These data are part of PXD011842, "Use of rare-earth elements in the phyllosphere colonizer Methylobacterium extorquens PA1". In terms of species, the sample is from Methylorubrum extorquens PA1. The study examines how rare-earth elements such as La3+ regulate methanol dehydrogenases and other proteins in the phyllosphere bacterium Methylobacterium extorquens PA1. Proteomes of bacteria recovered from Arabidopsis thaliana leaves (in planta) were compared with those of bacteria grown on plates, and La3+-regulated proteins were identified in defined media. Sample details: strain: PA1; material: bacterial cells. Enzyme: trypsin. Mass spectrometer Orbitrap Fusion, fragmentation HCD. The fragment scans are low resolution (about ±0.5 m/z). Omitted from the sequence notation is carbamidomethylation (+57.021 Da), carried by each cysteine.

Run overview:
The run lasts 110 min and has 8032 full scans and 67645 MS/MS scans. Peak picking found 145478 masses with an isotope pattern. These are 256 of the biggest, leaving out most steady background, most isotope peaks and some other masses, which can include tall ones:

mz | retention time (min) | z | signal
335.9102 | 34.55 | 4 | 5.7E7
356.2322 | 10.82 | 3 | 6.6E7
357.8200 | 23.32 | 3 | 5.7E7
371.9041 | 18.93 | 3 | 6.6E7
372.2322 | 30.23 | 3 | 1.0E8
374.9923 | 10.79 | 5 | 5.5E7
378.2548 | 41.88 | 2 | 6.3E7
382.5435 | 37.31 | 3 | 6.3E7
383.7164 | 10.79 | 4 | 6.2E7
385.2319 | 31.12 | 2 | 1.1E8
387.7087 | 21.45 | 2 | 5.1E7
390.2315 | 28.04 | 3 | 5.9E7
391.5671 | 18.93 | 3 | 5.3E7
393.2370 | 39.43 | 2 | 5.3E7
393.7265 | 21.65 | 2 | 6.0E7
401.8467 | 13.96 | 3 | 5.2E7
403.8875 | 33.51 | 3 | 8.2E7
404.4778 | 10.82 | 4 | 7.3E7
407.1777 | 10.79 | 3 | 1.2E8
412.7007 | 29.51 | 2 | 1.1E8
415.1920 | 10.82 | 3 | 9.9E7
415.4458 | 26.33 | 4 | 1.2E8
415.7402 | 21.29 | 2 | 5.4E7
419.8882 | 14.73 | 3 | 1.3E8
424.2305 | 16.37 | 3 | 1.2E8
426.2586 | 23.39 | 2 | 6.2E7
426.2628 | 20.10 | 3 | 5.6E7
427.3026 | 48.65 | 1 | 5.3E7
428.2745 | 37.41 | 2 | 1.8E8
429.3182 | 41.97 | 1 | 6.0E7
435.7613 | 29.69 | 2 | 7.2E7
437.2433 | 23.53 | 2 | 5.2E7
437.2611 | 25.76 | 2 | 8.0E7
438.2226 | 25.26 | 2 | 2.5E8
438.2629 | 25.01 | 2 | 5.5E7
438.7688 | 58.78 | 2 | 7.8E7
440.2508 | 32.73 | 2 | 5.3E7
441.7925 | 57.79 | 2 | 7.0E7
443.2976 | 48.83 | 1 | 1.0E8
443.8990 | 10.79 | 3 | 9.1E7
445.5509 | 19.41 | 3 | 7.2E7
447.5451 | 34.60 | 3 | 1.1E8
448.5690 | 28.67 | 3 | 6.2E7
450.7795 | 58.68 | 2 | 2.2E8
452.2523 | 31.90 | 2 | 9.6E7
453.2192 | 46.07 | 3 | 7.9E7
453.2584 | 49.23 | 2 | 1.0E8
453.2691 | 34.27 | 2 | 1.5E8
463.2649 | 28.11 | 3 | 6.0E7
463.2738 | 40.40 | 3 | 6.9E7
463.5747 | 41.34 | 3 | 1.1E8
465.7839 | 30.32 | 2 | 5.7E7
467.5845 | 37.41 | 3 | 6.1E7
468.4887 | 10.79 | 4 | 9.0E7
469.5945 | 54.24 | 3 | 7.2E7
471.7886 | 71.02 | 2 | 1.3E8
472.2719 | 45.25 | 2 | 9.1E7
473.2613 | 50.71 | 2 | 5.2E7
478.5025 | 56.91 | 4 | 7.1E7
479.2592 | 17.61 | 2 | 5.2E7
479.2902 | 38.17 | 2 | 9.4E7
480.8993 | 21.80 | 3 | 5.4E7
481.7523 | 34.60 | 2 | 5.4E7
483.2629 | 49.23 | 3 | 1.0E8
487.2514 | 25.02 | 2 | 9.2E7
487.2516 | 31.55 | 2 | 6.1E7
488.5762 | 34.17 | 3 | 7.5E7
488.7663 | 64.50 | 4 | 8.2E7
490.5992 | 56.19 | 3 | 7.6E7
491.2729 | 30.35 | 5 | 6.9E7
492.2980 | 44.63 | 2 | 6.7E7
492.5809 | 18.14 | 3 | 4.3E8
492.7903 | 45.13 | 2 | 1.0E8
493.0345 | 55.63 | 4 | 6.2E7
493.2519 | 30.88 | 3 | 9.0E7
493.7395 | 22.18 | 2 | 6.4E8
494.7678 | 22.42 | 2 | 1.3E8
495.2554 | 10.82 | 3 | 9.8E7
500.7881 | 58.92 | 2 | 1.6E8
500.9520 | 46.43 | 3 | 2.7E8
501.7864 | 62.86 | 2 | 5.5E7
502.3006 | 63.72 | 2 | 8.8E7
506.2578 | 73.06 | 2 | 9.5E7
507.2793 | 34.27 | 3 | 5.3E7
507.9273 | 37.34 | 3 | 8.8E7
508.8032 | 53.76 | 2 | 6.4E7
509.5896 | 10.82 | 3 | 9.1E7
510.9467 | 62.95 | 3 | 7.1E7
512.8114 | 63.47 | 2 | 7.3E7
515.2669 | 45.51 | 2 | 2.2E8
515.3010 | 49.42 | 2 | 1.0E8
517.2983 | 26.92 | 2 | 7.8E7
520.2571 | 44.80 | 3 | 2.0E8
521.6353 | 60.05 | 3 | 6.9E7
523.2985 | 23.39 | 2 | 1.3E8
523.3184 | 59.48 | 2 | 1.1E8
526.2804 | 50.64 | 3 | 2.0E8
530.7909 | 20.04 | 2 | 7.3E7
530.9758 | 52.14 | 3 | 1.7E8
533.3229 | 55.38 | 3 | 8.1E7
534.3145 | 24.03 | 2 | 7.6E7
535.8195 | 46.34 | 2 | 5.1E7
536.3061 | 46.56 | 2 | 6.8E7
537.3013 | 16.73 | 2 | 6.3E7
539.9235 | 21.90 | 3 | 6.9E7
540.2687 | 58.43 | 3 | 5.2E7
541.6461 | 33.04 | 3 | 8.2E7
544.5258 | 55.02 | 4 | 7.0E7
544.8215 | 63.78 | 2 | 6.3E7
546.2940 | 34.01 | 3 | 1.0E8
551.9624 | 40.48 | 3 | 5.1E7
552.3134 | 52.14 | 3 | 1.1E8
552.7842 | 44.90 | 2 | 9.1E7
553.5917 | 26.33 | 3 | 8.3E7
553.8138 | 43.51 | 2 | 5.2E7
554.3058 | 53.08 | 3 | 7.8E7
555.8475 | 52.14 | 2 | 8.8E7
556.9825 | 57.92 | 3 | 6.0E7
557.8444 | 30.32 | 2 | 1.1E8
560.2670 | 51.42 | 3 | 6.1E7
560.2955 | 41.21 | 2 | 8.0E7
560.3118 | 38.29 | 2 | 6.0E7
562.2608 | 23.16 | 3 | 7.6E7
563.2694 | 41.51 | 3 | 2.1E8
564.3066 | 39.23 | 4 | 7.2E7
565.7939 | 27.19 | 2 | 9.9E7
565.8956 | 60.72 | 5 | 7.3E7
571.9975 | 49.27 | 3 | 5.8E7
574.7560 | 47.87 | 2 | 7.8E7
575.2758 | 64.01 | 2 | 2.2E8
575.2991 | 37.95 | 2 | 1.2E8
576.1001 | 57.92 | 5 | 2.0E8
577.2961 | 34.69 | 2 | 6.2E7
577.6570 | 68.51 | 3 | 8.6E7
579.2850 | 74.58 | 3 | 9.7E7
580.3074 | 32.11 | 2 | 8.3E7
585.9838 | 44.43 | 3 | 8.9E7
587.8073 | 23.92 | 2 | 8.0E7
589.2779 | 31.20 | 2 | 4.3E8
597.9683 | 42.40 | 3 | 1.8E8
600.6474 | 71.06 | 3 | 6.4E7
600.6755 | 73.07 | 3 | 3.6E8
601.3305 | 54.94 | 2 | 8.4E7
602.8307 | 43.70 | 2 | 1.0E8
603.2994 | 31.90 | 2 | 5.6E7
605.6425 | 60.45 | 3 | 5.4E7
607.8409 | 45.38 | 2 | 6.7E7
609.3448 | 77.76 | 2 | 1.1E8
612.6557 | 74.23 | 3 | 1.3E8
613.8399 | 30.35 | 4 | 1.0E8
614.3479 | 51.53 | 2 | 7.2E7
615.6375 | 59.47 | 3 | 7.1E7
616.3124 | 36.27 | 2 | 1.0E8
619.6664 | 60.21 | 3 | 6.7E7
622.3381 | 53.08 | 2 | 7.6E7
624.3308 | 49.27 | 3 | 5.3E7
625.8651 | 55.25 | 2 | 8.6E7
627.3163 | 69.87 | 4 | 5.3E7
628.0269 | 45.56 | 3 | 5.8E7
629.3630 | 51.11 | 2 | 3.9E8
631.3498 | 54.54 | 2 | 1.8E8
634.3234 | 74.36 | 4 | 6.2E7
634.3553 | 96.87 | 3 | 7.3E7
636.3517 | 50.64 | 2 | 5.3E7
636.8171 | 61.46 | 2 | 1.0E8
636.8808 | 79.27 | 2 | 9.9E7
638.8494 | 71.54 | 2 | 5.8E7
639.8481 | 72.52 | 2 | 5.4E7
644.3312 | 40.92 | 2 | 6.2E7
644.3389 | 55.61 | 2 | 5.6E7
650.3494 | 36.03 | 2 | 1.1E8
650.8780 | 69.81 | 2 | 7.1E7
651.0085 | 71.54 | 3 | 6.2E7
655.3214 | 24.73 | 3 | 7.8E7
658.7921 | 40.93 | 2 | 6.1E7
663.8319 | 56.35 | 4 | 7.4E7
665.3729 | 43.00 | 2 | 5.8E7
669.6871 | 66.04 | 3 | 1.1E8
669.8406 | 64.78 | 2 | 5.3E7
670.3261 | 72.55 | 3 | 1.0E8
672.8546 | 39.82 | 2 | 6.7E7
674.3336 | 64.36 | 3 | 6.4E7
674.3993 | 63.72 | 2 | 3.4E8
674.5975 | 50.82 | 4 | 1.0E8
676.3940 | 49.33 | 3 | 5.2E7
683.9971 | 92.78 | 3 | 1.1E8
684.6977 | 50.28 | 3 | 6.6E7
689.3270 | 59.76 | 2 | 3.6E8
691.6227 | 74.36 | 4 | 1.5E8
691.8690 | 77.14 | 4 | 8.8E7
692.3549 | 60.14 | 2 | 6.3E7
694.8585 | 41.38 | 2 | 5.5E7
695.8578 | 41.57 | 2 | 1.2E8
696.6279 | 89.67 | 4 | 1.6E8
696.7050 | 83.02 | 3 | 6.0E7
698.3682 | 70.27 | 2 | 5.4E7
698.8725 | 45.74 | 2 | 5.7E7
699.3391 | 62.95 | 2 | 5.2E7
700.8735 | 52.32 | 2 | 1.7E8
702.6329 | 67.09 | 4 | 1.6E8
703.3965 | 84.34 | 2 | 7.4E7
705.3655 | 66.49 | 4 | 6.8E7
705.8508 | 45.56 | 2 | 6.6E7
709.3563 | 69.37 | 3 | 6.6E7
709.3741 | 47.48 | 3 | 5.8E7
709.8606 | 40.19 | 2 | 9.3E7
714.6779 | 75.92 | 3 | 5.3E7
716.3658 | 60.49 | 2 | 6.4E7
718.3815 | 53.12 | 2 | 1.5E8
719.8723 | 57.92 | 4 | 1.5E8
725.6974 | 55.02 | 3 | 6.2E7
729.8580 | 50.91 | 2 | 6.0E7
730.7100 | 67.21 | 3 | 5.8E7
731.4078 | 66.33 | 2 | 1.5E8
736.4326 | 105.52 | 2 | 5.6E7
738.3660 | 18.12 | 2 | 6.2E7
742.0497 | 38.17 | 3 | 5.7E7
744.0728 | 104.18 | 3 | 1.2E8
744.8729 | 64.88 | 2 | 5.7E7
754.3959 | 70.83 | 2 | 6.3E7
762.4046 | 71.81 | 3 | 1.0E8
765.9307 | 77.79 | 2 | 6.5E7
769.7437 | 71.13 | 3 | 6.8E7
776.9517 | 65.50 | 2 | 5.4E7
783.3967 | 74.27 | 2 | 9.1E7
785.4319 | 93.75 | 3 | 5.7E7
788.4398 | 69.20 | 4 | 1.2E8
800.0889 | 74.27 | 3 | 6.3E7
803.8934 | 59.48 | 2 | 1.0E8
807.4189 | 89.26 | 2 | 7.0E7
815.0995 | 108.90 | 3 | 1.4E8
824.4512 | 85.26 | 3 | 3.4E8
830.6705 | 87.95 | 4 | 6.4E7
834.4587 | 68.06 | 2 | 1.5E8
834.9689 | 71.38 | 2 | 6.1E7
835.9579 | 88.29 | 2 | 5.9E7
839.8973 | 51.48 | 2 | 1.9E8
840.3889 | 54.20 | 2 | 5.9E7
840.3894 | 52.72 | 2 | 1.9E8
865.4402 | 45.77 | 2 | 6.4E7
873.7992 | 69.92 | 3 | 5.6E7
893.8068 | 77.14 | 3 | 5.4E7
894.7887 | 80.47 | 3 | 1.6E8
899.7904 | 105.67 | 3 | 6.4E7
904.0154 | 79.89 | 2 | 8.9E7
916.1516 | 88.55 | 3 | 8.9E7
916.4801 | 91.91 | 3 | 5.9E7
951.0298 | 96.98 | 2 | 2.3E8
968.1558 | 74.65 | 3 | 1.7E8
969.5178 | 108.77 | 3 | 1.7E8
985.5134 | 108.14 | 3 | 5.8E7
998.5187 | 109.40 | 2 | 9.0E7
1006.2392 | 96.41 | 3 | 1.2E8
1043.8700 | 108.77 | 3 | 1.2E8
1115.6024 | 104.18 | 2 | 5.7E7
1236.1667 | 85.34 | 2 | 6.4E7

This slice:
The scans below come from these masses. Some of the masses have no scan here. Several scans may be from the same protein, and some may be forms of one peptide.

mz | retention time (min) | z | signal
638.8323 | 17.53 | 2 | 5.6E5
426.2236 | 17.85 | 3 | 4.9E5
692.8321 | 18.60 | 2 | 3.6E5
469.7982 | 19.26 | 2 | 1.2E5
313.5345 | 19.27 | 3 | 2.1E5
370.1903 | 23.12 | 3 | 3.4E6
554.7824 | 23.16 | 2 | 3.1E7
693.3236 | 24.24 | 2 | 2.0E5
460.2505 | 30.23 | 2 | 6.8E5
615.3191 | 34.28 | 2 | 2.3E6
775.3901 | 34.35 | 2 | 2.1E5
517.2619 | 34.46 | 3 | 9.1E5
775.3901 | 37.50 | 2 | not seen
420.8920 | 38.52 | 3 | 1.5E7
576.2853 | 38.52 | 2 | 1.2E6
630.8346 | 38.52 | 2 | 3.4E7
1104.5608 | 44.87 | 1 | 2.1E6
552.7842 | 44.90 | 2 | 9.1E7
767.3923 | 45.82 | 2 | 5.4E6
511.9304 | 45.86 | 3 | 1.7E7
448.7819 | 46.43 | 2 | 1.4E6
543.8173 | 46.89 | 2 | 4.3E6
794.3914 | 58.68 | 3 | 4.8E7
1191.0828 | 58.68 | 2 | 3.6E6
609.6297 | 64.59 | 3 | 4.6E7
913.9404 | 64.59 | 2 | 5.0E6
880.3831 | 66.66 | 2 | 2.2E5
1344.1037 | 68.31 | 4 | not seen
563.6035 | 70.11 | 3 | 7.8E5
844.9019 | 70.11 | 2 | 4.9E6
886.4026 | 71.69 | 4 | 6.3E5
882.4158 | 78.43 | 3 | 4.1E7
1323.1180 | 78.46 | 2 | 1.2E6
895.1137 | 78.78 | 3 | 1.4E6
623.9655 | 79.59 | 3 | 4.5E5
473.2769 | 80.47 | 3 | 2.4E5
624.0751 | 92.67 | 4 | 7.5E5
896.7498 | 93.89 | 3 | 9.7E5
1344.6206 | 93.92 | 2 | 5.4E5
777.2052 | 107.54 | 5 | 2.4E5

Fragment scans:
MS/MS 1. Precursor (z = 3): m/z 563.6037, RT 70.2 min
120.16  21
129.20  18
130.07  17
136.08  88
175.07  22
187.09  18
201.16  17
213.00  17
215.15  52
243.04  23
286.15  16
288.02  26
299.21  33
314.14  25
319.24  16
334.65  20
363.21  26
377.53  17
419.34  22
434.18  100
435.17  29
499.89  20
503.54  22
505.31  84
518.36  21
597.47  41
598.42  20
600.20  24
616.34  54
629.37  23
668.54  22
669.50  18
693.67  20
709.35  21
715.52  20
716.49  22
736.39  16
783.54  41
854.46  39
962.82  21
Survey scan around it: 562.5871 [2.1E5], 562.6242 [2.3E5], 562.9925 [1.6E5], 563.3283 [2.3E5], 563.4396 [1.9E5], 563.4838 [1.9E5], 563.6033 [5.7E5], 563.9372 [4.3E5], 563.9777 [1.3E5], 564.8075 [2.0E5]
Top candidate: LEAMSFGVADYAASTR
Posterior probability: 0.99
Fragment annotation:
ion	m/z
y4	434.18
imm(Y)	136.08
y5	505.31
a2	215.15
y7	783.54
y8	854.46
y4 iso1	435.17
y3	363.21
b3	314.14
b2	243.04
y1	175.07
y6	668.54
imm(F)	120.16
y6^2	334.65
a3	286.15
b7	736.39

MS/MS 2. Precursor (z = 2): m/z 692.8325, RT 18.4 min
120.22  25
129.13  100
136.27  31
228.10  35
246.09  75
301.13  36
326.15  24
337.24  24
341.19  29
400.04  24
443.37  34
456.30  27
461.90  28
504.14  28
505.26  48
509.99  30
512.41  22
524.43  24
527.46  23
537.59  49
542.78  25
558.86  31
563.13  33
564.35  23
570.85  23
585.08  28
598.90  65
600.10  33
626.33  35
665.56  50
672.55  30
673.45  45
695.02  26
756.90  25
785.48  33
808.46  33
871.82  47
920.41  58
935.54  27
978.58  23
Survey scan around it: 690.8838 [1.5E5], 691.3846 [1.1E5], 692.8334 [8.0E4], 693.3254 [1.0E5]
Top candidate: SGVGNGGAGEGAAGARP
Posterior probability: 0.90
Fragment annotation:
ion	m/z
b4	301.13
y9	785.48
y13^2	542.78
y3-NH3	326.15
y4	400.04

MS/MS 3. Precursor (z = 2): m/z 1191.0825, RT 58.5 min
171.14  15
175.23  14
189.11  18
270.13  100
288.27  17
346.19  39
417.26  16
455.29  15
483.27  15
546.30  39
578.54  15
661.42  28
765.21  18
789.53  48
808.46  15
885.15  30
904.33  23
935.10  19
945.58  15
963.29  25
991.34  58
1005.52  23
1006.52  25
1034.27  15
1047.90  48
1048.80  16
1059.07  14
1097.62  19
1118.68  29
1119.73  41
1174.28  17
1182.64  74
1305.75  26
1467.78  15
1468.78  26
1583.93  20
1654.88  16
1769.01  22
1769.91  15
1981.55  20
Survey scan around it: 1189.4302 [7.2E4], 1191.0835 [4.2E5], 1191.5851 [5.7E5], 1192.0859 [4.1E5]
Top candidate: STVIGGVNADYSVLTDKDEAGNR
Posterior probability: 0.99
Fragment annotation:
ion	m/z
b3-H2O	270.13
y19^2	991.34
y7	789.53
y20^2	1047.90
y3	346.19
y5	546.30
y10	1118.68
y6	661.42
y8	904.33
y9	1005.52
b2	189.11
b3	288.27
y4	417.26
y13	1467.78
b2-H2O	171.14
y1	175.23

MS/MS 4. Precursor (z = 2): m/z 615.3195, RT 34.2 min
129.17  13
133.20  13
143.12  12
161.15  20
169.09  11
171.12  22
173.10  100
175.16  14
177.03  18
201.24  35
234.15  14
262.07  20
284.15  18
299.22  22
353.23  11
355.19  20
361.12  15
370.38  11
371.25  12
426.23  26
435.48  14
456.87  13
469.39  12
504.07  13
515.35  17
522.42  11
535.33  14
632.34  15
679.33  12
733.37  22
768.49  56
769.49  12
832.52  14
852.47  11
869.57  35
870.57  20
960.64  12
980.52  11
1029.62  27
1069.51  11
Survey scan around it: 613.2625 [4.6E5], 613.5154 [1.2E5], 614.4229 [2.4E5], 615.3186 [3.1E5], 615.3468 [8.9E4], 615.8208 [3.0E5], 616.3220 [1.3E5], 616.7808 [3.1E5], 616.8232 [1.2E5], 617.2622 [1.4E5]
Top candidate: SICTPRPVSAAA
Posterior probability: 0.90
Fragment annotation:
ion	m/z
a2	173.10
y8	768.49
y9	869.57
b2	201.24
y10	1029.62
y2	161.15
y9 iso1	870.57
y6	515.35
b3	361.12
y9^2	435.48
b10^2	535.33
y8 iso1	769.49
y2-H2O	143.12
b10	1069.51
y9-NH3	852.47
b9-H2O	980.52

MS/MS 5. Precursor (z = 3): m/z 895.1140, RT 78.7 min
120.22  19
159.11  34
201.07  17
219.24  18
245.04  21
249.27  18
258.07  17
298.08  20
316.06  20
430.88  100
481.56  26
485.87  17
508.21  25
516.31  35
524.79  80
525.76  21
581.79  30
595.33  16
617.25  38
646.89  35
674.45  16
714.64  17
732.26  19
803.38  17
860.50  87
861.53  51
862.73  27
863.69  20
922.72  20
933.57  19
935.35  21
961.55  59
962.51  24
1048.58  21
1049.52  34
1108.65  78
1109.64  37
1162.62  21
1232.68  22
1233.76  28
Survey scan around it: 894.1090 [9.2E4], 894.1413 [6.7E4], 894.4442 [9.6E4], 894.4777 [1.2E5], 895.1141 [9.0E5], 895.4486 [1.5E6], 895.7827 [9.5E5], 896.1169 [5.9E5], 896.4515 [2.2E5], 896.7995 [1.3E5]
Top candidate: WAIHPSQ[+0.9840]IDLANEVFTPSEAEVTK
Posterior probability: 0.30
Other candidates: WAIHPSQIDLAN[+0.9840]EVFTPSEAEVTK 0.25
Localization is not certain.
Fragment annotation, taking the likeliest candidate:
ion	m/z
y8^2	430.88
y8	860.50
y10	1108.65
y9	961.55
y8 iso1	861.53
b11^2	617.25
y10 iso1	1109.64
imm(W)	159.11
b9	1049.52
b10^2	581.79
b11	1233.76
y9^2	481.56
b4	508.21
y9 iso1	962.51
b10	1162.62
imm(F)	120.22
b7-H2O	803.38
b2	258.07
b12^2 or b6-H2O	674.45

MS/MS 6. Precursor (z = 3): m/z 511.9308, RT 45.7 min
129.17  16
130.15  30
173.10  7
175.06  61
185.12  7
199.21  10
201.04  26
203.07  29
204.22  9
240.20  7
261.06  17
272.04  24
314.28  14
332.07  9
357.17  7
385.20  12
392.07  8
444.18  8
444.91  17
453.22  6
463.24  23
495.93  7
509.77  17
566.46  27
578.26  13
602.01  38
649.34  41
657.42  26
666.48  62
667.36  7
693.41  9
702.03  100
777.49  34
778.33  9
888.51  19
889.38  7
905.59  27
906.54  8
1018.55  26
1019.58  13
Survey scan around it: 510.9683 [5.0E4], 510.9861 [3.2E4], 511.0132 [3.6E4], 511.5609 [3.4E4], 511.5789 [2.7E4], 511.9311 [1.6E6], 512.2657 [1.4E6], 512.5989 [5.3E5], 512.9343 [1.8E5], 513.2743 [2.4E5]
Top candidate: MAEALIQKADAMGGK
Posterior probability: 0.99
Fragment annotation:
ion	m/z
y14^2	702.03
y13^2	666.48
a2	175.06
y7	649.34
y12^2	602.01
y8	777.49
b2	203.07
y9	905.59
y11^2	566.46
y10	1018.55
y5	463.24
y13^3 or y9-NH3^2	444.91
y3	261.06
y10^2	509.77
y1-H2O	129.17
y10 iso1	1019.58
y6	578.26
b4-H2O	385.20
b3	332.07
y8 iso1	778.33
y9 iso1	906.54
y4	392.07
y9-H2O^2	444.18
b2-H2O	185.12
y9^2	453.22

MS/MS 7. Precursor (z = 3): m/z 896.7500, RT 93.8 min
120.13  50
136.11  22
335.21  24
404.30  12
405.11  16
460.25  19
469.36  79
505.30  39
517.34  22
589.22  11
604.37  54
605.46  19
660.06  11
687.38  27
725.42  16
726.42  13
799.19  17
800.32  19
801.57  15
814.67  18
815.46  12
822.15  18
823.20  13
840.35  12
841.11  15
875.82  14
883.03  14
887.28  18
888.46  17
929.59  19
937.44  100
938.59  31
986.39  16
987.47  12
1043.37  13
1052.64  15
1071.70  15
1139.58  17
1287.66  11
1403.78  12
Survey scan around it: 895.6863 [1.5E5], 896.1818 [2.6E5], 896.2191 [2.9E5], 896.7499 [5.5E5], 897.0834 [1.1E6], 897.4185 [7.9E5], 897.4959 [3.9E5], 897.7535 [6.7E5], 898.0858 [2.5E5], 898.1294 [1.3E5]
Top candidate: [+43.0058]-AYGLRPIDGPFGDFSDPDGYTSAAR
Posterior probability: 0.85
Fragment annotation:
ion	m/z
y9	937.44
y9^2	469.36
b5	604.37
imm(F)	120.13
y5	505.30
y9 iso1	938.59
b3	335.21
imm(Y)	136.11
b5 iso1	605.46
b8	929.59
b7	814.67
y11	1139.58
y7	725.42
y10	1052.64
y20^2	1043.37
y8	840.35
y4	404.30
b12 or y24^2	1287.66

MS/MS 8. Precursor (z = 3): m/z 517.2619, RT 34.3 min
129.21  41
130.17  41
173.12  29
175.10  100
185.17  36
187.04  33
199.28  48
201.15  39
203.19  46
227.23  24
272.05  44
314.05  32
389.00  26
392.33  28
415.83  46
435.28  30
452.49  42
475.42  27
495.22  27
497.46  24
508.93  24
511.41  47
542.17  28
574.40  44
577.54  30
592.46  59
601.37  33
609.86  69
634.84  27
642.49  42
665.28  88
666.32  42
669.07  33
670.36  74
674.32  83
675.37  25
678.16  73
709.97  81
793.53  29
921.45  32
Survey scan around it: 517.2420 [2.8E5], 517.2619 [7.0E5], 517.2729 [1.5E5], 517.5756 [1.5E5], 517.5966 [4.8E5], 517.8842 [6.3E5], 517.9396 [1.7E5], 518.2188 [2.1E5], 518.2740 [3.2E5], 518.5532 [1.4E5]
Relative to scan 6, the neutral mass is about 15.99 Da heavier. Recurring here: that scan's b2. Moved by the same mass, divided by the ion's charge: that scan's y7 to 665.28, y8 to 793.53, y9 to 921.45, y11^2 to 574.40, y12^2 to 609.86.
Top candidate: MAEALIQKADAM[+15.9949]GGK
Posterior probability: 0.99
Fragment annotation:
ion	m/z
a2	175.10
y7	665.28
y13^2 or b13^2	674.32
y14^2	709.97
y12^2	609.86
precursor-H2O^3	511.41
b2	203.19
y11^2	574.40
y7 iso1	666.32
y9	921.45
y8	793.53
y10-H2O^2	508.93

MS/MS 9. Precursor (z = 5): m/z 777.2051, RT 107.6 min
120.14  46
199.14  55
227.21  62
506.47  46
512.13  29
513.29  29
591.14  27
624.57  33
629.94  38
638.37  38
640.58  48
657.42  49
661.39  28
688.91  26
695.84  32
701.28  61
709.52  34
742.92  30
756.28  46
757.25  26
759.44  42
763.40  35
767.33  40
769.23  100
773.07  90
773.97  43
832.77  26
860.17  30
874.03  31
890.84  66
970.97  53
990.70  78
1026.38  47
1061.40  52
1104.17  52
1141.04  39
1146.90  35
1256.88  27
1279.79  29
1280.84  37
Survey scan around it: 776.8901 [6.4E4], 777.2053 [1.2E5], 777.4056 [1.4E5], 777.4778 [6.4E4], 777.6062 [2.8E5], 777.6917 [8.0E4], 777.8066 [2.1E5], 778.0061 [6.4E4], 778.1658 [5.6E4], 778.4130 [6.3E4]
Top candidate: LLFAQEGTLMERVEDVAAEFDTHPAIHEILAFIR
Posterior probability: 0.90
Fragment annotation:
ion	m/z
y17^2	990.70
b2	227.21
a2	199.14
y25^3	970.97
y29^3	1104.17
y11^2	640.58
y18^2	1026.38
y4	506.47
imm(F)	120.14
b7	759.44
y30^3	1146.90
y11	1279.79

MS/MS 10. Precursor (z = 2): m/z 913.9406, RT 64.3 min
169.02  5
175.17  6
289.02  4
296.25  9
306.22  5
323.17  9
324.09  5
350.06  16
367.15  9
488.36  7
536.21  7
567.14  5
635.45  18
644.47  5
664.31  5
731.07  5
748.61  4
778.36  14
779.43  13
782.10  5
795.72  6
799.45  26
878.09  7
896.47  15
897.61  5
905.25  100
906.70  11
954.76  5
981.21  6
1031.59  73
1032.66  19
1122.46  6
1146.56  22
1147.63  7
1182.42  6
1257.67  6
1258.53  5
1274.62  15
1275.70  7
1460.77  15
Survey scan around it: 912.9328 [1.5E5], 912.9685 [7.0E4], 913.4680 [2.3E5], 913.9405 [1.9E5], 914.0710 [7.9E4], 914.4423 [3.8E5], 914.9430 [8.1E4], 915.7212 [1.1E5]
Top candidate: QTHWQDPWLFAQNR
Posterior probability: 0.99
Fragment annotation:
ion	m/z
precursor-H2O^2	905.25
y8	1031.59
y12^2	799.45
y9	1146.56
y8 iso1	1032.66
y5	635.45
b3-NH3	350.06
y10	1274.62
y11	1460.77
b6-H2O	778.36
b3	367.15
b4-NH3	536.21
y4	488.36
y10 iso1	1275.70
y9 iso1	1147.63
y1	175.17
y10-NH3	1257.67
b5-NH3	664.31
y11^2	731.07
y10-NH3 iso1	1258.53
y2	289.02
y6	748.61

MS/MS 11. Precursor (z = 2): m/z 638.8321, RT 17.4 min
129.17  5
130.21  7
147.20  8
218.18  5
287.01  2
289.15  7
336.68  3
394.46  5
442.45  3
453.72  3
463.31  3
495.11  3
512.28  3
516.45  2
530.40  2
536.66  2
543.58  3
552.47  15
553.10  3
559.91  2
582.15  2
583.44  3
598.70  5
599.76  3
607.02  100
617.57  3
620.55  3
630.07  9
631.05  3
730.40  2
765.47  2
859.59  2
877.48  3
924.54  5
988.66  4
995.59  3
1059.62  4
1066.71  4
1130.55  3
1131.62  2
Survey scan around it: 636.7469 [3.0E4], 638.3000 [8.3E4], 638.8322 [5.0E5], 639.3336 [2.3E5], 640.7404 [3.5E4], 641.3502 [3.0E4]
Top candidate: RILEAM[+15.9949]EEAAK
Posterior probability: 0.99
Fragment annotation:
ion	m/z
precursor-H2O^2	630.07
y1	147.20
y3	289.15
y1-NH3	130.21
y2	218.18
b9	1059.62
b8	988.66
b5	583.44
b4	512.28
y8-NH3	877.48
b10	1130.55
y7	765.47
b10 iso1	1131.62
b6	730.40
b7	859.59

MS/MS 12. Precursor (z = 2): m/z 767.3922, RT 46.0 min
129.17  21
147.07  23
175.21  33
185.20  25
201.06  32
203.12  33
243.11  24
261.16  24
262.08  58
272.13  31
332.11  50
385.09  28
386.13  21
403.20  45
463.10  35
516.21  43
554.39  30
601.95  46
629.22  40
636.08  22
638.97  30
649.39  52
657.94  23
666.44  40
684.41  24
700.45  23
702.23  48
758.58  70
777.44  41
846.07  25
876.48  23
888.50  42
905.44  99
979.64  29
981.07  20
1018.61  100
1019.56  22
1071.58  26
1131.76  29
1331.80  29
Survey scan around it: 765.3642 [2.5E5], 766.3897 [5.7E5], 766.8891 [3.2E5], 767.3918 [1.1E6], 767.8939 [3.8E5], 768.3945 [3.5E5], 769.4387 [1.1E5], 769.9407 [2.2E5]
Same neutral mass as scan 6, at another charge and at about the same time. Recurring here: scan 6's y5, y7, y8, y9, y10, y12^2, y13^2 and y14^2.
Top candidate: MAEALIQKADAMGGK
Posterior probability: 0.99
Fragment annotation:
ion	m/z
y10	1018.61
y9	905.44
precursor-H2O^2	758.58
y7	649.39
b3	332.11
y14^2	702.23
y12^2	601.95
b4	403.20
b5	516.21
y8	777.44
y13^2	666.44
b6	629.22
y5	463.10
b2	203.12
a2	175.21
y13	1331.80
y11	1131.76
b4-H2O	385.09
b10	1071.58
b2-H2O	185.20
y3	261.16
y3-H2O	243.11
y1	147.07
y10 iso1	1019.56
y1-H2O	129.17

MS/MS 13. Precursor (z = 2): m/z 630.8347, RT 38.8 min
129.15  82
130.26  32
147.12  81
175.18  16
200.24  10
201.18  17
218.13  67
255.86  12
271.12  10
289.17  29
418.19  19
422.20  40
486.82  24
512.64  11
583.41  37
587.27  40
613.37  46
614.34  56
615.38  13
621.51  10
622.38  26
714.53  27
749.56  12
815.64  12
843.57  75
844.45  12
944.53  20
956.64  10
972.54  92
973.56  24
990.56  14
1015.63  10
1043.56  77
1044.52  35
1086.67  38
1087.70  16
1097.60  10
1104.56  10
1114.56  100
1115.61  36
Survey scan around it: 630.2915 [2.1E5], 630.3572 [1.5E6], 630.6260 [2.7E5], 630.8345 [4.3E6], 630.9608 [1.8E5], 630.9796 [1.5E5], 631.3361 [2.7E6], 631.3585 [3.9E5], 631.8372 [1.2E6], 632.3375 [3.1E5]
Relative to scan 11, the neutral mass is about 15.99 Da lighter. The peaks in common include that scan's b5, y1, y2 and y3. Shifted by that mass: scan 11's b6 to 714.53, b7 to 843.57, b8 to 972.54, b9 to 1043.56, b10 to 1114.56.
Top candidate: RILEAMEEAAK
Posterior probability: 0.99
Fragment annotation:
ion	m/z
b10	1114.56
b8	972.54
a1	129.15
y1	147.12
b9	1043.56
b7	843.57
y2	218.13
b7^2	422.20
b5	583.41
b10 iso1	1115.61
b9 iso1	1044.52
y3	289.17
b6	714.53
b8 iso1	973.56
b8^2	486.82
a8	944.53
y4	418.19
y2-NH3	201.18
b7 iso1	844.45
y7	749.56
y10	1104.56
y3-H2O	271.12
b10-NH3	1097.60
y2-H2O	200.24

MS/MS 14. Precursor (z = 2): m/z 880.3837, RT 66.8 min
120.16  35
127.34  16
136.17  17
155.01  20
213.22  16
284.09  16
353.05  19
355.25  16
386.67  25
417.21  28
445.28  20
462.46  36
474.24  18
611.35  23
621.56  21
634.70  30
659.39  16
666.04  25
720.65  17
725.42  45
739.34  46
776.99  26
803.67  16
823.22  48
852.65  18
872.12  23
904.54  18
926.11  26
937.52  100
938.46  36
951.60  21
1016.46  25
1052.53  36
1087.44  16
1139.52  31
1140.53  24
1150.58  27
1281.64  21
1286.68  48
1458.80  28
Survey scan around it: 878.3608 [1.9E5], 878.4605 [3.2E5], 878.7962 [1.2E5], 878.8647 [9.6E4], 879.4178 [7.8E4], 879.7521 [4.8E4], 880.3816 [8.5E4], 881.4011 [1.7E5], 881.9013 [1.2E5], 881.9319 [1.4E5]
Against scan 7, this peptide measures about 928.48 Da lighter. The peaks in common include that scan's y7, y9, y10 and y11.
Top candidate: GPFGDFSDPDGYTSAAR
Posterior probability: 0.90
Fragment annotation:
ion	m/z
y9	937.52
y12	1286.68
b8	823.22
y7	725.42
y9 iso1	938.46
y10	1052.53
imm(F)	120.16
y11	1139.52
y14	1458.80
y11 iso1	1140.53
b2	155.01
b5	474.24
imm(Y)	136.17
y15^2	803.67
b3-H2O	284.09

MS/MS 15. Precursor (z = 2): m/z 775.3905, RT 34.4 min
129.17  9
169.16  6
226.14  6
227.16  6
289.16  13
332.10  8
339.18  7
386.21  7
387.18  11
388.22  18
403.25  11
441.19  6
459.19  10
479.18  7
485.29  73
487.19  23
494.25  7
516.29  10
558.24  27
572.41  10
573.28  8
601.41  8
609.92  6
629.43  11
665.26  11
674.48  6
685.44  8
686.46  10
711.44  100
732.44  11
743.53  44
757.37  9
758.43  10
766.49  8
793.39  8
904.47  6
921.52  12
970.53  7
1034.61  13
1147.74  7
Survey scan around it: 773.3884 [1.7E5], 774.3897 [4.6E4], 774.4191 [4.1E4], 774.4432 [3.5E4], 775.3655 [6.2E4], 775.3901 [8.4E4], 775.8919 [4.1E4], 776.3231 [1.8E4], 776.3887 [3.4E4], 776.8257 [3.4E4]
Same neutral mass as scan 8, at another charge and at about the same time. The peaks in common include scan 8's y7, y8, y9 and y12^2.
Top candidate: MAEALIQKADAM[+15.9949]GGK
Posterior probability: 0.99
Fragment annotation:
ion	m/z
y8-H2O^2	388.22
y10	1034.61
y9	921.52
y7	665.26
b4	403.25
b6	629.43
b5	516.29
y1-H2O	129.17
b7	757.37
b3	332.10
y8	793.39
a6	601.41
precursor-H2O^2	766.49
y5	479.18
b4-NH3	386.21
y11	1147.74
y12^2	609.92
y9-NH3	904.47
y13^2	674.48

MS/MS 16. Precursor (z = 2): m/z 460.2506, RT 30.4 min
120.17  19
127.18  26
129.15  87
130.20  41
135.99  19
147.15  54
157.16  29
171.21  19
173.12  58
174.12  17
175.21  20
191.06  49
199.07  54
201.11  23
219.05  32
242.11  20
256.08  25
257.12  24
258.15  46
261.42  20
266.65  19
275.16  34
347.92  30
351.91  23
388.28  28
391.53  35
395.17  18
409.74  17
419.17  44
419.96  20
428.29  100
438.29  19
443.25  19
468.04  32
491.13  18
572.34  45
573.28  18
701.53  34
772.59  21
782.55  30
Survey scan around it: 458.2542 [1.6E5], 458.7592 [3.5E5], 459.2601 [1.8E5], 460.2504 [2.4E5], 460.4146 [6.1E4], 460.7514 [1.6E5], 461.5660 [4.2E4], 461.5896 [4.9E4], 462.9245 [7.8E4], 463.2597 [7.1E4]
Top candidate: M[+15.9949]AEALIQK
Posterior probability: 0.99
Fragment annotation:
ion	m/z
y1-H2O	129.15
y1	147.15
a2	191.06
y5	572.34
b4	419.17
y2	275.16
y6	701.53
b2	219.05
y3	388.28
b2-H2O	201.11
y7	772.59
a1	120.17
y5 iso1	573.28

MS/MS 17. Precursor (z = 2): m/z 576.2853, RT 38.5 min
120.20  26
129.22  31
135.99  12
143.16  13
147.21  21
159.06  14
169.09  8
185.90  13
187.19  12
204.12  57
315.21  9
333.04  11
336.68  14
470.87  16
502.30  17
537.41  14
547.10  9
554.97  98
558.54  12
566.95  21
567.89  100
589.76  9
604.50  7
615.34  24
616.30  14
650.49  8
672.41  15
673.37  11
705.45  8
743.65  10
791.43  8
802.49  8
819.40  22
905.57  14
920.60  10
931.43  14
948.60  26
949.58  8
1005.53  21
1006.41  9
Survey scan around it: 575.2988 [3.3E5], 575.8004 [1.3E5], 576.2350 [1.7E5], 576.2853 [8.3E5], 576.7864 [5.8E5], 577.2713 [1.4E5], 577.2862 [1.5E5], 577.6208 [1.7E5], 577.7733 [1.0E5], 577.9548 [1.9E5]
Top candidate: [+43.0058]-RCAALGFEGK
Posterior probability: 0.50
Fragment annotation:
ion	m/z
y2	204.12
y1-H2O	129.22
imm(F)	120.20
b8	948.60
b5	615.34
b7	819.40
b9	1005.53
y1	147.21
b4	502.30
b6	672.41
b8-NH3	931.43
y5	537.41
y2-NH3	187.19
b9 iso1	1006.41
y3-H2O	315.21
b7-NH3	802.49
b8 iso1	949.58
a7	791.43
y6	650.49

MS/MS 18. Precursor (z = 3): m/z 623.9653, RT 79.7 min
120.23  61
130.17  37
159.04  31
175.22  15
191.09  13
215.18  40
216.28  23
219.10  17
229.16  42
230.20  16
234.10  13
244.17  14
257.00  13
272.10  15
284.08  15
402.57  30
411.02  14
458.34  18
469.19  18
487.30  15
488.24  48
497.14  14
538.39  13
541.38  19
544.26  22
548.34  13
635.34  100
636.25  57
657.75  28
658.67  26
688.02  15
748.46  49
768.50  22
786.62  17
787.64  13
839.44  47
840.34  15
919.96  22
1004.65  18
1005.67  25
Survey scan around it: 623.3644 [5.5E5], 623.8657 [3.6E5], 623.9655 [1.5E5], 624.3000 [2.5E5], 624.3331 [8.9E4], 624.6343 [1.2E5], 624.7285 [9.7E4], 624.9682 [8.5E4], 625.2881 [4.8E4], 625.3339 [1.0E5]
Top candidate: not identified

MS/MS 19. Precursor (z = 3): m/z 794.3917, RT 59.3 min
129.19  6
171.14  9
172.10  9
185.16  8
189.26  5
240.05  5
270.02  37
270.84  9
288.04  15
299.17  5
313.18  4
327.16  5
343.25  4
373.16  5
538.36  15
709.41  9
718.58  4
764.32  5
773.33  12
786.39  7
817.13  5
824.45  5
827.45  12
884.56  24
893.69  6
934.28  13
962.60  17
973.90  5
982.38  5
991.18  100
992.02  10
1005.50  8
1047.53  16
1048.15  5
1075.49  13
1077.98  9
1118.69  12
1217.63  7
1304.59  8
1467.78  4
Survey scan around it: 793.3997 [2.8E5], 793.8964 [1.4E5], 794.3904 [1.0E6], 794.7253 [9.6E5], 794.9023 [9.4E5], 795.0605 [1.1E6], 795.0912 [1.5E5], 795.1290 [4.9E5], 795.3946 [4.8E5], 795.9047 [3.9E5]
Same neutral mass as scan 3, at another charge. The peaks in common include scan 3's b2, b3, y9, y10, y13 and y19^2.
Top candidate: STVIGGVNADYSVLTDKDEAGNR
Posterior probability: 0.99
Fragment annotation:
ion	m/z
y19^2	991.18
b3-H2O	270.02
y16^2	884.56
y18^2	962.60
b3	288.04
y17^2	934.28
y15^2	827.45
y10	1118.69
b2-H2O	171.14
y9	1005.50
y12	1304.59
y11	1217.63
b19-H2O^2	973.90
b2	189.26
y13	1467.78

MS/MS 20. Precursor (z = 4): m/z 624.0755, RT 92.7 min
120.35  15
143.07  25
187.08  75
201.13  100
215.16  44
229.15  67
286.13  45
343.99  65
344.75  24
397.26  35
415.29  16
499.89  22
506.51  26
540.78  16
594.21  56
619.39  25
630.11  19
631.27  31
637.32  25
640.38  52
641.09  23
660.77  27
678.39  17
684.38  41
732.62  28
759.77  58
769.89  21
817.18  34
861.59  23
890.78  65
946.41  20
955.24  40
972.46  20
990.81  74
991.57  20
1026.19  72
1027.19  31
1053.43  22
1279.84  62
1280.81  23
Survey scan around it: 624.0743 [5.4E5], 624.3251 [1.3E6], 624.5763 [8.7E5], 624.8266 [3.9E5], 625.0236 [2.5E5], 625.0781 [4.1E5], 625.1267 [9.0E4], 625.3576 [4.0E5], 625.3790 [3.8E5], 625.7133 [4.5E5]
Compared with scan 9, the neutral mass is about 1388.72 Da lighter. Recurring here: scan 9's y4, y11, y11^2, y17^2 and y18^2. Shifted by that mass, divided by the ion's charge: scan 9's y30^3 to 684.38 (y18^3 here).
Top candidate: VEDVAAEFDTHPAIHEILAFIR
Posterior probability: 0.99
Fragment annotation:
ion	m/z
a2	201.13
y17^2	990.81
y18^2	1026.19
b2	229.15
b3	343.99
y15^2	890.78
y11	1279.84
y13^2	759.77
y15^3	594.21
y11^2	640.38
y18^3	684.38
y16^2	955.24
y14^2 or b15^2	817.18
y6	732.62
y17^3	660.77
y4	506.51
y5	619.39
y16^3	637.32
y11 iso1	1280.81
y7	861.59
y8^2	499.89
y16-H2O^2 or y16-NH3^2	946.41
a4	415.29
imm(F)	120.35

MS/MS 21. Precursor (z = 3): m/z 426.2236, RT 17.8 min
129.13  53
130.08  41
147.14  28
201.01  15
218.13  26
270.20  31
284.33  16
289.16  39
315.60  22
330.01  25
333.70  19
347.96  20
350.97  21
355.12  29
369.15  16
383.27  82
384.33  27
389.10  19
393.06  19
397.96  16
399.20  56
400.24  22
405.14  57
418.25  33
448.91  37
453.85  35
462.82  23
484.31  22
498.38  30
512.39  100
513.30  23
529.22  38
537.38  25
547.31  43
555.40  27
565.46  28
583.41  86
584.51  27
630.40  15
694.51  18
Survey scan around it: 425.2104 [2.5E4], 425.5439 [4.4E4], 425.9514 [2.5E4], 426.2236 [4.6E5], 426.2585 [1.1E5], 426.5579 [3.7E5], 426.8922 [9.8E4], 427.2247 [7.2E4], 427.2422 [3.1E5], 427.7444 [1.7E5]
Same neutral mass as scan 11, at another charge and at about the same time. Shared peaks include scan 11's b4, b5, y1, y2 and y3.
Top candidate: RILEAM[+15.9949]EEAAK
Posterior probability: 0.99
Fragment annotation:
ion	m/z
b4	512.39
b5	583.41
b3 or y7^2	383.27
a1 or y1-H2O	129.13
y5	547.31
y3	289.16
y4	418.25
b2	270.20
y1	147.14
b5 iso1	584.51
y2	218.13
b4 iso1	513.30
a4	484.31
y6^2	347.96

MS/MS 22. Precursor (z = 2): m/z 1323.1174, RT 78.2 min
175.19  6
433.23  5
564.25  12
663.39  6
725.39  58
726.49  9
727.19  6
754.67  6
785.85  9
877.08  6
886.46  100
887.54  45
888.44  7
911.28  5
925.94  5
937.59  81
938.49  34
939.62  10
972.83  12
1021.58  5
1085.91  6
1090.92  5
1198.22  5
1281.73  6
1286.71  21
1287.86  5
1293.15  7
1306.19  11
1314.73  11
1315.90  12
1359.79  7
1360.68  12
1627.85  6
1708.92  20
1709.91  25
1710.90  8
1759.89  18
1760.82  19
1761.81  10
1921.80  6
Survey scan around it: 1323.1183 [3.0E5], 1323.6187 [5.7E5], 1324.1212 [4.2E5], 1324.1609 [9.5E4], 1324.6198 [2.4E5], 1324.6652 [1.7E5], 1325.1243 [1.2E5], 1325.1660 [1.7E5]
Relative to scan 7, this peptide measures about 43.01 Da lighter. Shared peaks include scan 7's y7 and y9. Moved by the same mass: scan 7's b8 to 886.46.
Top candidate: AYGLRPIDGPFGDFSDPDGYTSAAR
Posterior probability: 0.90
Fragment annotation:
ion	m/z
b8	886.46
y9	937.59
y7	725.39
b8 iso1	887.54
y9 iso1	938.49
b16 iso1	1709.91
y12	1286.71
b16	1708.92
y17 iso1	1760.82
y17	1759.89
y7 iso1	726.49
b13	1359.79
b7-NH3	754.67
y1	175.19

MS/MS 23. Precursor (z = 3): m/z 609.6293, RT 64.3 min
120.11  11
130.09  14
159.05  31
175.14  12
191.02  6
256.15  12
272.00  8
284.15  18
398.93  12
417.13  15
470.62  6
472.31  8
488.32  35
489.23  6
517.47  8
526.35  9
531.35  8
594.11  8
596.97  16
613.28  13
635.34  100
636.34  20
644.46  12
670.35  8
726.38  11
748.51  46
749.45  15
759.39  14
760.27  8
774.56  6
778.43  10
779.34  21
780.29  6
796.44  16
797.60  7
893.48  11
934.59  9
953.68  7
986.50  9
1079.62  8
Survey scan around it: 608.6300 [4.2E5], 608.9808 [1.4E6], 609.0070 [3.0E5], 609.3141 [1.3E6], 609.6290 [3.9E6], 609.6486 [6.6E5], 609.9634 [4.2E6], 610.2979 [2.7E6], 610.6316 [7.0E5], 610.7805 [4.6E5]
Same neutral mass as scan 10, at another charge and at about the same time. Recurring here: scan 10's y1, y4, y5 and y6.
Top candidate: QTHWQDPWLFAQNR
Posterior probability: 0.99
Fragment annotation:
ion	m/z
y5	635.34
y6	748.51
y4	488.32
imm(W)	159.05
b6-NH3	779.34
y5 iso1	636.34
b6	796.44
b9^2	596.97
y6 iso1	749.45
b6^2	398.93
y1	175.14
b7	893.48
imm(F)	120.11
b6-H2O	778.43
y7	934.59
b8-H2O^2	531.35
b8	1079.62
b10^2	670.35
b6 iso1	797.60
y4 iso1	489.23
b6-NH3 iso1	780.29

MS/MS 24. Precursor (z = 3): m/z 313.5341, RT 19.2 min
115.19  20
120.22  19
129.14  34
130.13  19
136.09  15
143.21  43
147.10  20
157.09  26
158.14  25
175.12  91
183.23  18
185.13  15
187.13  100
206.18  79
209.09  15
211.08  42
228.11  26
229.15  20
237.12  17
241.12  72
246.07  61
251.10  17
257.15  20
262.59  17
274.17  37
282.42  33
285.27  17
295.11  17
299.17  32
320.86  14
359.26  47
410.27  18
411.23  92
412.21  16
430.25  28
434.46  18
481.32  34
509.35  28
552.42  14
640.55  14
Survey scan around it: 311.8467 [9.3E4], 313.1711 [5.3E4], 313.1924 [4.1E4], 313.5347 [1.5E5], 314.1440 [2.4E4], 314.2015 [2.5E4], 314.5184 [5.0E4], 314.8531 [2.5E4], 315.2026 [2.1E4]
Top candidate: AARPLALAR
Posterior probability: 0.99
Fragment annotation:
ion	m/z
y1	175.12
y2	246.07
y3	359.26
b2	143.21
b3	299.17
b5	509.35
y4	430.25
y1-H2O	157.09
y2-H2O	228.11
y8^2	434.46
y6^2	320.86
y6	640.55

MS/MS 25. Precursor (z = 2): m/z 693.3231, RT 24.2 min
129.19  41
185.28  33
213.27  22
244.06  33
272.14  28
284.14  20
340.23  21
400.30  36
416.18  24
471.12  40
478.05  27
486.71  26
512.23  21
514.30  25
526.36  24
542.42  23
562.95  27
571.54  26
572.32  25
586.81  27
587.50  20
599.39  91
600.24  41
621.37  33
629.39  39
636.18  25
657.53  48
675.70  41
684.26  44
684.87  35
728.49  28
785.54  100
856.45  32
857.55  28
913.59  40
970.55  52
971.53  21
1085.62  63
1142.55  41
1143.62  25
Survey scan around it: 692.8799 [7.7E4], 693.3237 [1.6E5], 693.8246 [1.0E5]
Top candidate: SGVGN[+0.9840]GGAGEGAAGARP
Posterior probability: 0.98
Fragment annotation:
ion	m/z
y9	785.54
y7	599.39
y13	1085.62
y12	970.55
precursor-H2O^2	684.26
y14	1142.55
y7 iso1	600.24
y11	913.59
y5	471.12
y4	400.30
y15^2	621.37
b3	244.06
y10	856.45
y2	272.14
y8	728.49
y14-H2O^2	562.95
b16^2	636.18
y14 iso1	1143.62
b5	416.18
y6	542.42
y12 iso1	971.53
b7-H2O	512.23
b4-NH3	284.14

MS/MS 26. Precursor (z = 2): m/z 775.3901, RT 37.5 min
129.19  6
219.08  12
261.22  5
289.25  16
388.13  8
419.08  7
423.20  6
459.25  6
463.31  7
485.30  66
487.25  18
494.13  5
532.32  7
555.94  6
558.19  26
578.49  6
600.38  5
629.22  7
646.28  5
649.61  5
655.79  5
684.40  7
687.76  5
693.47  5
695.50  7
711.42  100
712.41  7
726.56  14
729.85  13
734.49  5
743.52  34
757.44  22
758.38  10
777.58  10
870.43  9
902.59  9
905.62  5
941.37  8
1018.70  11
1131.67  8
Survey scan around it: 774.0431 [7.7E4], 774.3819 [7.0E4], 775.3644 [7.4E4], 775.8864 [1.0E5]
Compared with scan 6, the neutral mass is about 16.00 Da heavier. Shared peaks include scan 6's y3, y5, y6, y8, y9 and y10. Shifted by that mass: that scan's b2 to 219.08.
Top candidate: M[+15.9949]AEALIQKADAMGGK
Posterior probability: 0.99
Fragment annotation:
ion	m/z
b9^2	487.25
b2	219.08
y10	1018.70
y8	777.58
y11	1131.67
y5	463.31
b4	419.08
b5	532.32
y1-H2O	129.19
y6	578.49
y9	905.62
y3	261.22

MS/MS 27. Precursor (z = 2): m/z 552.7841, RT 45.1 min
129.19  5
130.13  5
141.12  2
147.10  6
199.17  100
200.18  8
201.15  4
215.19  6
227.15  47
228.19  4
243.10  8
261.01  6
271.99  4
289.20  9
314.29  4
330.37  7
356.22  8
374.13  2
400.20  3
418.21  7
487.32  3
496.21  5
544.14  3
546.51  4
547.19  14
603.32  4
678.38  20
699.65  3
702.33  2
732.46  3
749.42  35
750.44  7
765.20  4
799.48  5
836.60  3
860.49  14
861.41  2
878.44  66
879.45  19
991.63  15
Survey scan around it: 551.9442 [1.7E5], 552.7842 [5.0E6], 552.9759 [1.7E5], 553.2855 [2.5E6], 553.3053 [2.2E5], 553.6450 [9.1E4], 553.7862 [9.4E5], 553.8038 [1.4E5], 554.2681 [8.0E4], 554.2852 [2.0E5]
Compared with scan 13, the neutral mass is about 156.10 Da lighter. The peaks in common include that scan's y1, y3, y4 and y7.
Top candidate: ILEAMEEAAK
Posterior probability: 0.99
Fragment annotation:
ion	m/z
a2	199.17
y8	878.44
b2	227.15
y7	749.42
y6	678.38
y8 iso1	879.45
y9	991.63
y5	547.19
y8-H2O	860.49
y3	289.20
b3	356.22
y4	418.21
y7 iso1	750.44
y1	147.10
y1-H2O	129.19
y9^2	496.21
y4-H2O	400.20

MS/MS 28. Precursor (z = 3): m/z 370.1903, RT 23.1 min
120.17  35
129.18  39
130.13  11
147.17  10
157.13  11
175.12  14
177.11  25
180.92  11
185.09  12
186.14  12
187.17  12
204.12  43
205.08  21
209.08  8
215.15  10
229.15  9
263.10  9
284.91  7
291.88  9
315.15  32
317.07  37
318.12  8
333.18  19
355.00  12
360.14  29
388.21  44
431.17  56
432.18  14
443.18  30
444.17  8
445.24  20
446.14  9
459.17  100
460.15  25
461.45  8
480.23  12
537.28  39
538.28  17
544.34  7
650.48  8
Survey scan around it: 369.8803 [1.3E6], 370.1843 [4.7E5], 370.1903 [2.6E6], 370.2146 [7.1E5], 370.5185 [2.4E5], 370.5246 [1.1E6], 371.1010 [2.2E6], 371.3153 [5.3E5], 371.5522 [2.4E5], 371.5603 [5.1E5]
Top candidate: RCAALGFEGK
Posterior probability: 0.99
Fragment annotation:
ion	m/z
b4	459.17
a4	431.17
b3	388.21
y2	204.12
a1 or y1-H2O	129.18
y5	537.28
b2	317.07
imm(F)	120.17
b6^2	315.15
a3	360.14
b4 iso1	460.15
y3	333.18
y5 iso1	538.28
y4	480.23
y1	147.17
y6	650.48
a5	544.34

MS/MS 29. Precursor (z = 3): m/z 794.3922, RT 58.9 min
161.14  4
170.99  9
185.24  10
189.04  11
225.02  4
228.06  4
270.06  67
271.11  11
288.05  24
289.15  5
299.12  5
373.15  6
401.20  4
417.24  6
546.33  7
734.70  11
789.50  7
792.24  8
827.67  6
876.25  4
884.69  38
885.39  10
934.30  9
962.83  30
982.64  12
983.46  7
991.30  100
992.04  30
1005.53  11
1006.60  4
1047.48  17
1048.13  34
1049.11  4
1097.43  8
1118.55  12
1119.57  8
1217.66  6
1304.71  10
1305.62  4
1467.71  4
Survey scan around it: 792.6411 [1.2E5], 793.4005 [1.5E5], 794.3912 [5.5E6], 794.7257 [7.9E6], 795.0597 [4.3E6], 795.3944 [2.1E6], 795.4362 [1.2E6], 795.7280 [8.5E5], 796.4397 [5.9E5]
The same precursor as scan 19 and at about the same time. Recurring here: scan 19's y11, y12, y13, y15^2, y16^2, y17^2, y18^2 and y19^2.
Top candidate: STVIGGVNADYSVLTDKDEAGNR
Posterior probability: 0.99
Fragment annotation:
ion	m/z
y19^2	991.30
b3-H2O	270.06
y16^2	884.69
y18^2	962.83
b3	288.05
y20^2 or b21^2	1047.48
y10	1118.55
b2	189.04
y13^2	734.70
y9	1005.53
y12	1304.71
b2-H2O	170.99
y17^2	934.30
y14^2	792.24
y10 iso1	1119.57
y21^2	1097.43
y7	789.50
y5	546.33
y4	417.24
y11	1217.66
y15^2	827.67
a2	161.14
y12 iso1	1305.62
y9 iso1	1006.60
b4	401.20
y13	1467.71

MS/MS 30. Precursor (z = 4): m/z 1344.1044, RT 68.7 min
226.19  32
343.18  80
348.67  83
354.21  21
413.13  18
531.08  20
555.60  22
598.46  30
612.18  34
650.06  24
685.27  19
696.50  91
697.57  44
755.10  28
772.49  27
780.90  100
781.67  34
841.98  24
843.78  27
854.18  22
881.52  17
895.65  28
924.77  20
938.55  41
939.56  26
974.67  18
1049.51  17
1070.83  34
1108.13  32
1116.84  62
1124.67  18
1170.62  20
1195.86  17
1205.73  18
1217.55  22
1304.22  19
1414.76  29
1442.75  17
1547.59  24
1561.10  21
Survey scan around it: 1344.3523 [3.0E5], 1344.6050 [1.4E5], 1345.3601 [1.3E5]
Top candidate: no peptide assigned

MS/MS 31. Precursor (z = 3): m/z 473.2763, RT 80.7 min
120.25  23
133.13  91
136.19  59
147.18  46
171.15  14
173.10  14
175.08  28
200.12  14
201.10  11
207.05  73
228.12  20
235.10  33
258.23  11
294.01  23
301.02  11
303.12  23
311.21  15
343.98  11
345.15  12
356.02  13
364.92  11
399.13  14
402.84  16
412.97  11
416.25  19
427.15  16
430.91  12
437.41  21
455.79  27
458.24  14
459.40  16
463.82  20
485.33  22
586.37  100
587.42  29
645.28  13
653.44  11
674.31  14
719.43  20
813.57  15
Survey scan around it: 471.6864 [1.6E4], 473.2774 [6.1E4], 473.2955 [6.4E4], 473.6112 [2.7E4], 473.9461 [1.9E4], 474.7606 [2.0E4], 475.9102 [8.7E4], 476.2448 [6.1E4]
Top candidate: AYLSGLNIIGLQR
Posterior probability: 0.99
Fragment annotation:
ion	m/z
y5	586.37
a2	207.05
imm(Y)	136.19
b2	235.10
y5 iso1	587.42
y1	175.08
y2	303.12
y8^2	463.82
b7	719.43
y3	416.25
y7	813.57

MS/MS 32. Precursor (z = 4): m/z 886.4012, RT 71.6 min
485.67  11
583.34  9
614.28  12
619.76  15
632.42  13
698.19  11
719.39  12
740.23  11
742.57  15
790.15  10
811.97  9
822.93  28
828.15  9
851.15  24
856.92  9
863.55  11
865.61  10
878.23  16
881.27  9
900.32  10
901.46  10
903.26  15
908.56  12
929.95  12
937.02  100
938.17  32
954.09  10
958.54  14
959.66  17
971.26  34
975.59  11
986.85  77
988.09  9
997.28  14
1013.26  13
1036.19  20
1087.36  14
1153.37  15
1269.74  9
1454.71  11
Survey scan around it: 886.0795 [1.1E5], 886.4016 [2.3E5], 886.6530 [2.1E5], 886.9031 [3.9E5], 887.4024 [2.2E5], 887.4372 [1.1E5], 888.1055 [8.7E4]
Top candidate: EGVTMNPGTAGGGLETVVGNGCAFLAN[+0.9840]SHVGHDCR
Posterior probability: 0.30
Other candidates: EGVTMNPGTAGGGLETVVGN[+0.9840]GCAFLANSHVGHDCR 0.15
Localization is not certain.
Fragment annotation, taking the likeliest candidate:
ion	m/z
y17^2	937.02
y18^2	986.85
y29^3	971.26
y14^2	822.93
y19^2	1036.19
y10	1153.37
b10	958.54
b6	632.42
b6-H2O	614.28
y16^2	908.56
b16-H2O	1454.71

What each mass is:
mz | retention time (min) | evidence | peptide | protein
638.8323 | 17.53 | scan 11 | RILEAM[+15.9949]EEAAK | mclA
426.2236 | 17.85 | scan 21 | RILEAM[+15.9949]EEAAK | mclA
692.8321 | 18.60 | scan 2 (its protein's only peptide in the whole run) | SGVGNGGAGEGAAGARP | Putative pH adaptation potassium efflux system component (PhaD) (A0A2N9AIU7) (rests on one peptide)
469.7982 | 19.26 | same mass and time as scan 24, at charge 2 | AARPLALAR | Mext_0857 (or a close relative)
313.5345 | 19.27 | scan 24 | AARPLALAR | Mext_0857 (or a close relative)
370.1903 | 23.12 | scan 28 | RCAALGFEGK | mclA
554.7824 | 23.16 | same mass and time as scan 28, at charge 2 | RCAALGFEGK | mclA
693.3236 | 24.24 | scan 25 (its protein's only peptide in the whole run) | SGVGN[+0.9840]GGAGEGAAGARP | Putative pH adaptation potassium efflux system component (PhaD) (A0A2N9AIU7) (rests on one peptide)
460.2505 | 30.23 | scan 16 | M[+15.9949]AEALIQK | mclA
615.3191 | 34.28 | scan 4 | SICTPRPVSAAA | lpxA
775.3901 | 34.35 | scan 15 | MAEALIQKADAM[+15.9949]GGK | mclA
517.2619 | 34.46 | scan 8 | MAEALIQKADAM[+15.9949]GGK | mclA
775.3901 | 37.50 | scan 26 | M[+15.9949]AEALIQKADAMGGK | mclA
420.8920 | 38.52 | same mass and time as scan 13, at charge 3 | RILEAMEEAAK | mclA
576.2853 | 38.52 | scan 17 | [+43.0058]-RCAALGFEGK (uncertain) | mclA, if the peptide is right
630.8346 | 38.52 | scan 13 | RILEAMEEAAK | mclA
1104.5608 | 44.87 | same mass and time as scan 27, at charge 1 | ILEAMEEAAK | mclA
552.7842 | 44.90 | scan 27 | ILEAMEEAAK | mclA
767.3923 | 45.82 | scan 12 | MAEALIQKADAMGGK | mclA
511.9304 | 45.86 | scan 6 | MAEALIQKADAMGGK | mclA
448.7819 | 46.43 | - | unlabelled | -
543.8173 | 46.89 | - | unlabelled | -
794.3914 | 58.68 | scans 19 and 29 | STVIGGVNADYSVLTDKDEAGNR | mclA
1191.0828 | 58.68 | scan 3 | STVIGGVNADYSVLTDKDEAGNR | mclA
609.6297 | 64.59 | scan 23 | QTHWQDPWLFAQNR | mclA
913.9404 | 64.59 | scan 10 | QTHWQDPWLFAQNR | mclA
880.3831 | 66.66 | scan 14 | GPFGDFSDPDGYTSAAR | mclA
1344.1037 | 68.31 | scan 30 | unlabelled | -
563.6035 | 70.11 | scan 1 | LEAMSFGVADYAASTR | mclA
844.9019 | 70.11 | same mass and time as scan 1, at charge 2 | LEAMSFGVADYAASTR | mclA
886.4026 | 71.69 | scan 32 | EGVTMNPGTAGGGLETVVGNGCAFLAN[+0.9840]SHVGHDCR (only a guess) | lpxA, if the peptide is right
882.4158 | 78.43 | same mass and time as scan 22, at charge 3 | AYGLRPIDGPFGDFSDPDGYTSAAR | mclA
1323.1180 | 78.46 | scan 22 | AYGLRPIDGPFGDFSDPDGYTSAAR | mclA
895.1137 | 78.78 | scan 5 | WAIHPSQ[+0.9840]IDLANEVFTPSEAEVTK (only a guess) | mclA, if the peptide is right
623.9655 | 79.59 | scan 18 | unlabelled | -
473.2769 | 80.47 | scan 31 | AYLSGLNIIGLQR | lpxA
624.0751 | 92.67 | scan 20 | VEDVAAEFDTHPAIHEILAFIR | lpxA
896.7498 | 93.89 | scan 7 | [+43.0058]-AYGLRPIDGPFGDFSDPDGYTSAAR | mclA
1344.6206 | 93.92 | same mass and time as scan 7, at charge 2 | [+43.0058]-AYGLRPIDGPFGDFSDPDGYTSAAR | mclA
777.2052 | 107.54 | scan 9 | LLFAQEGTLMERVEDVAAEFDTHPAIHEILAFIR | lpxA

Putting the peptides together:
- Scans 1, 3, 6, 7, 8, 10, 11, 12, 13, 14, 15, 16, 19, 21, 22, 23, 26, 27, 28 and 29: 10 peptides of CoA ester lyase (mclA, P71503, Methylorubrum extorquens). These scans cover residues 158-173, 176-212, 219-253, 280-290 and 310-324 of its 324 residues. Scans 5 and 17 may belong here too.
- Scans 4, 9, 20 and 31: 4 peptides of Acyl-[acyl-carrier-protein]--UDP-N-acetylglucosamine O-acyltransferase (lpxA, B7KUW6, Methylorubrum extorquens). These scans cover residues 189-201, 218-251 and 257-268 of its 268 residues. Scan 32 may belong here too.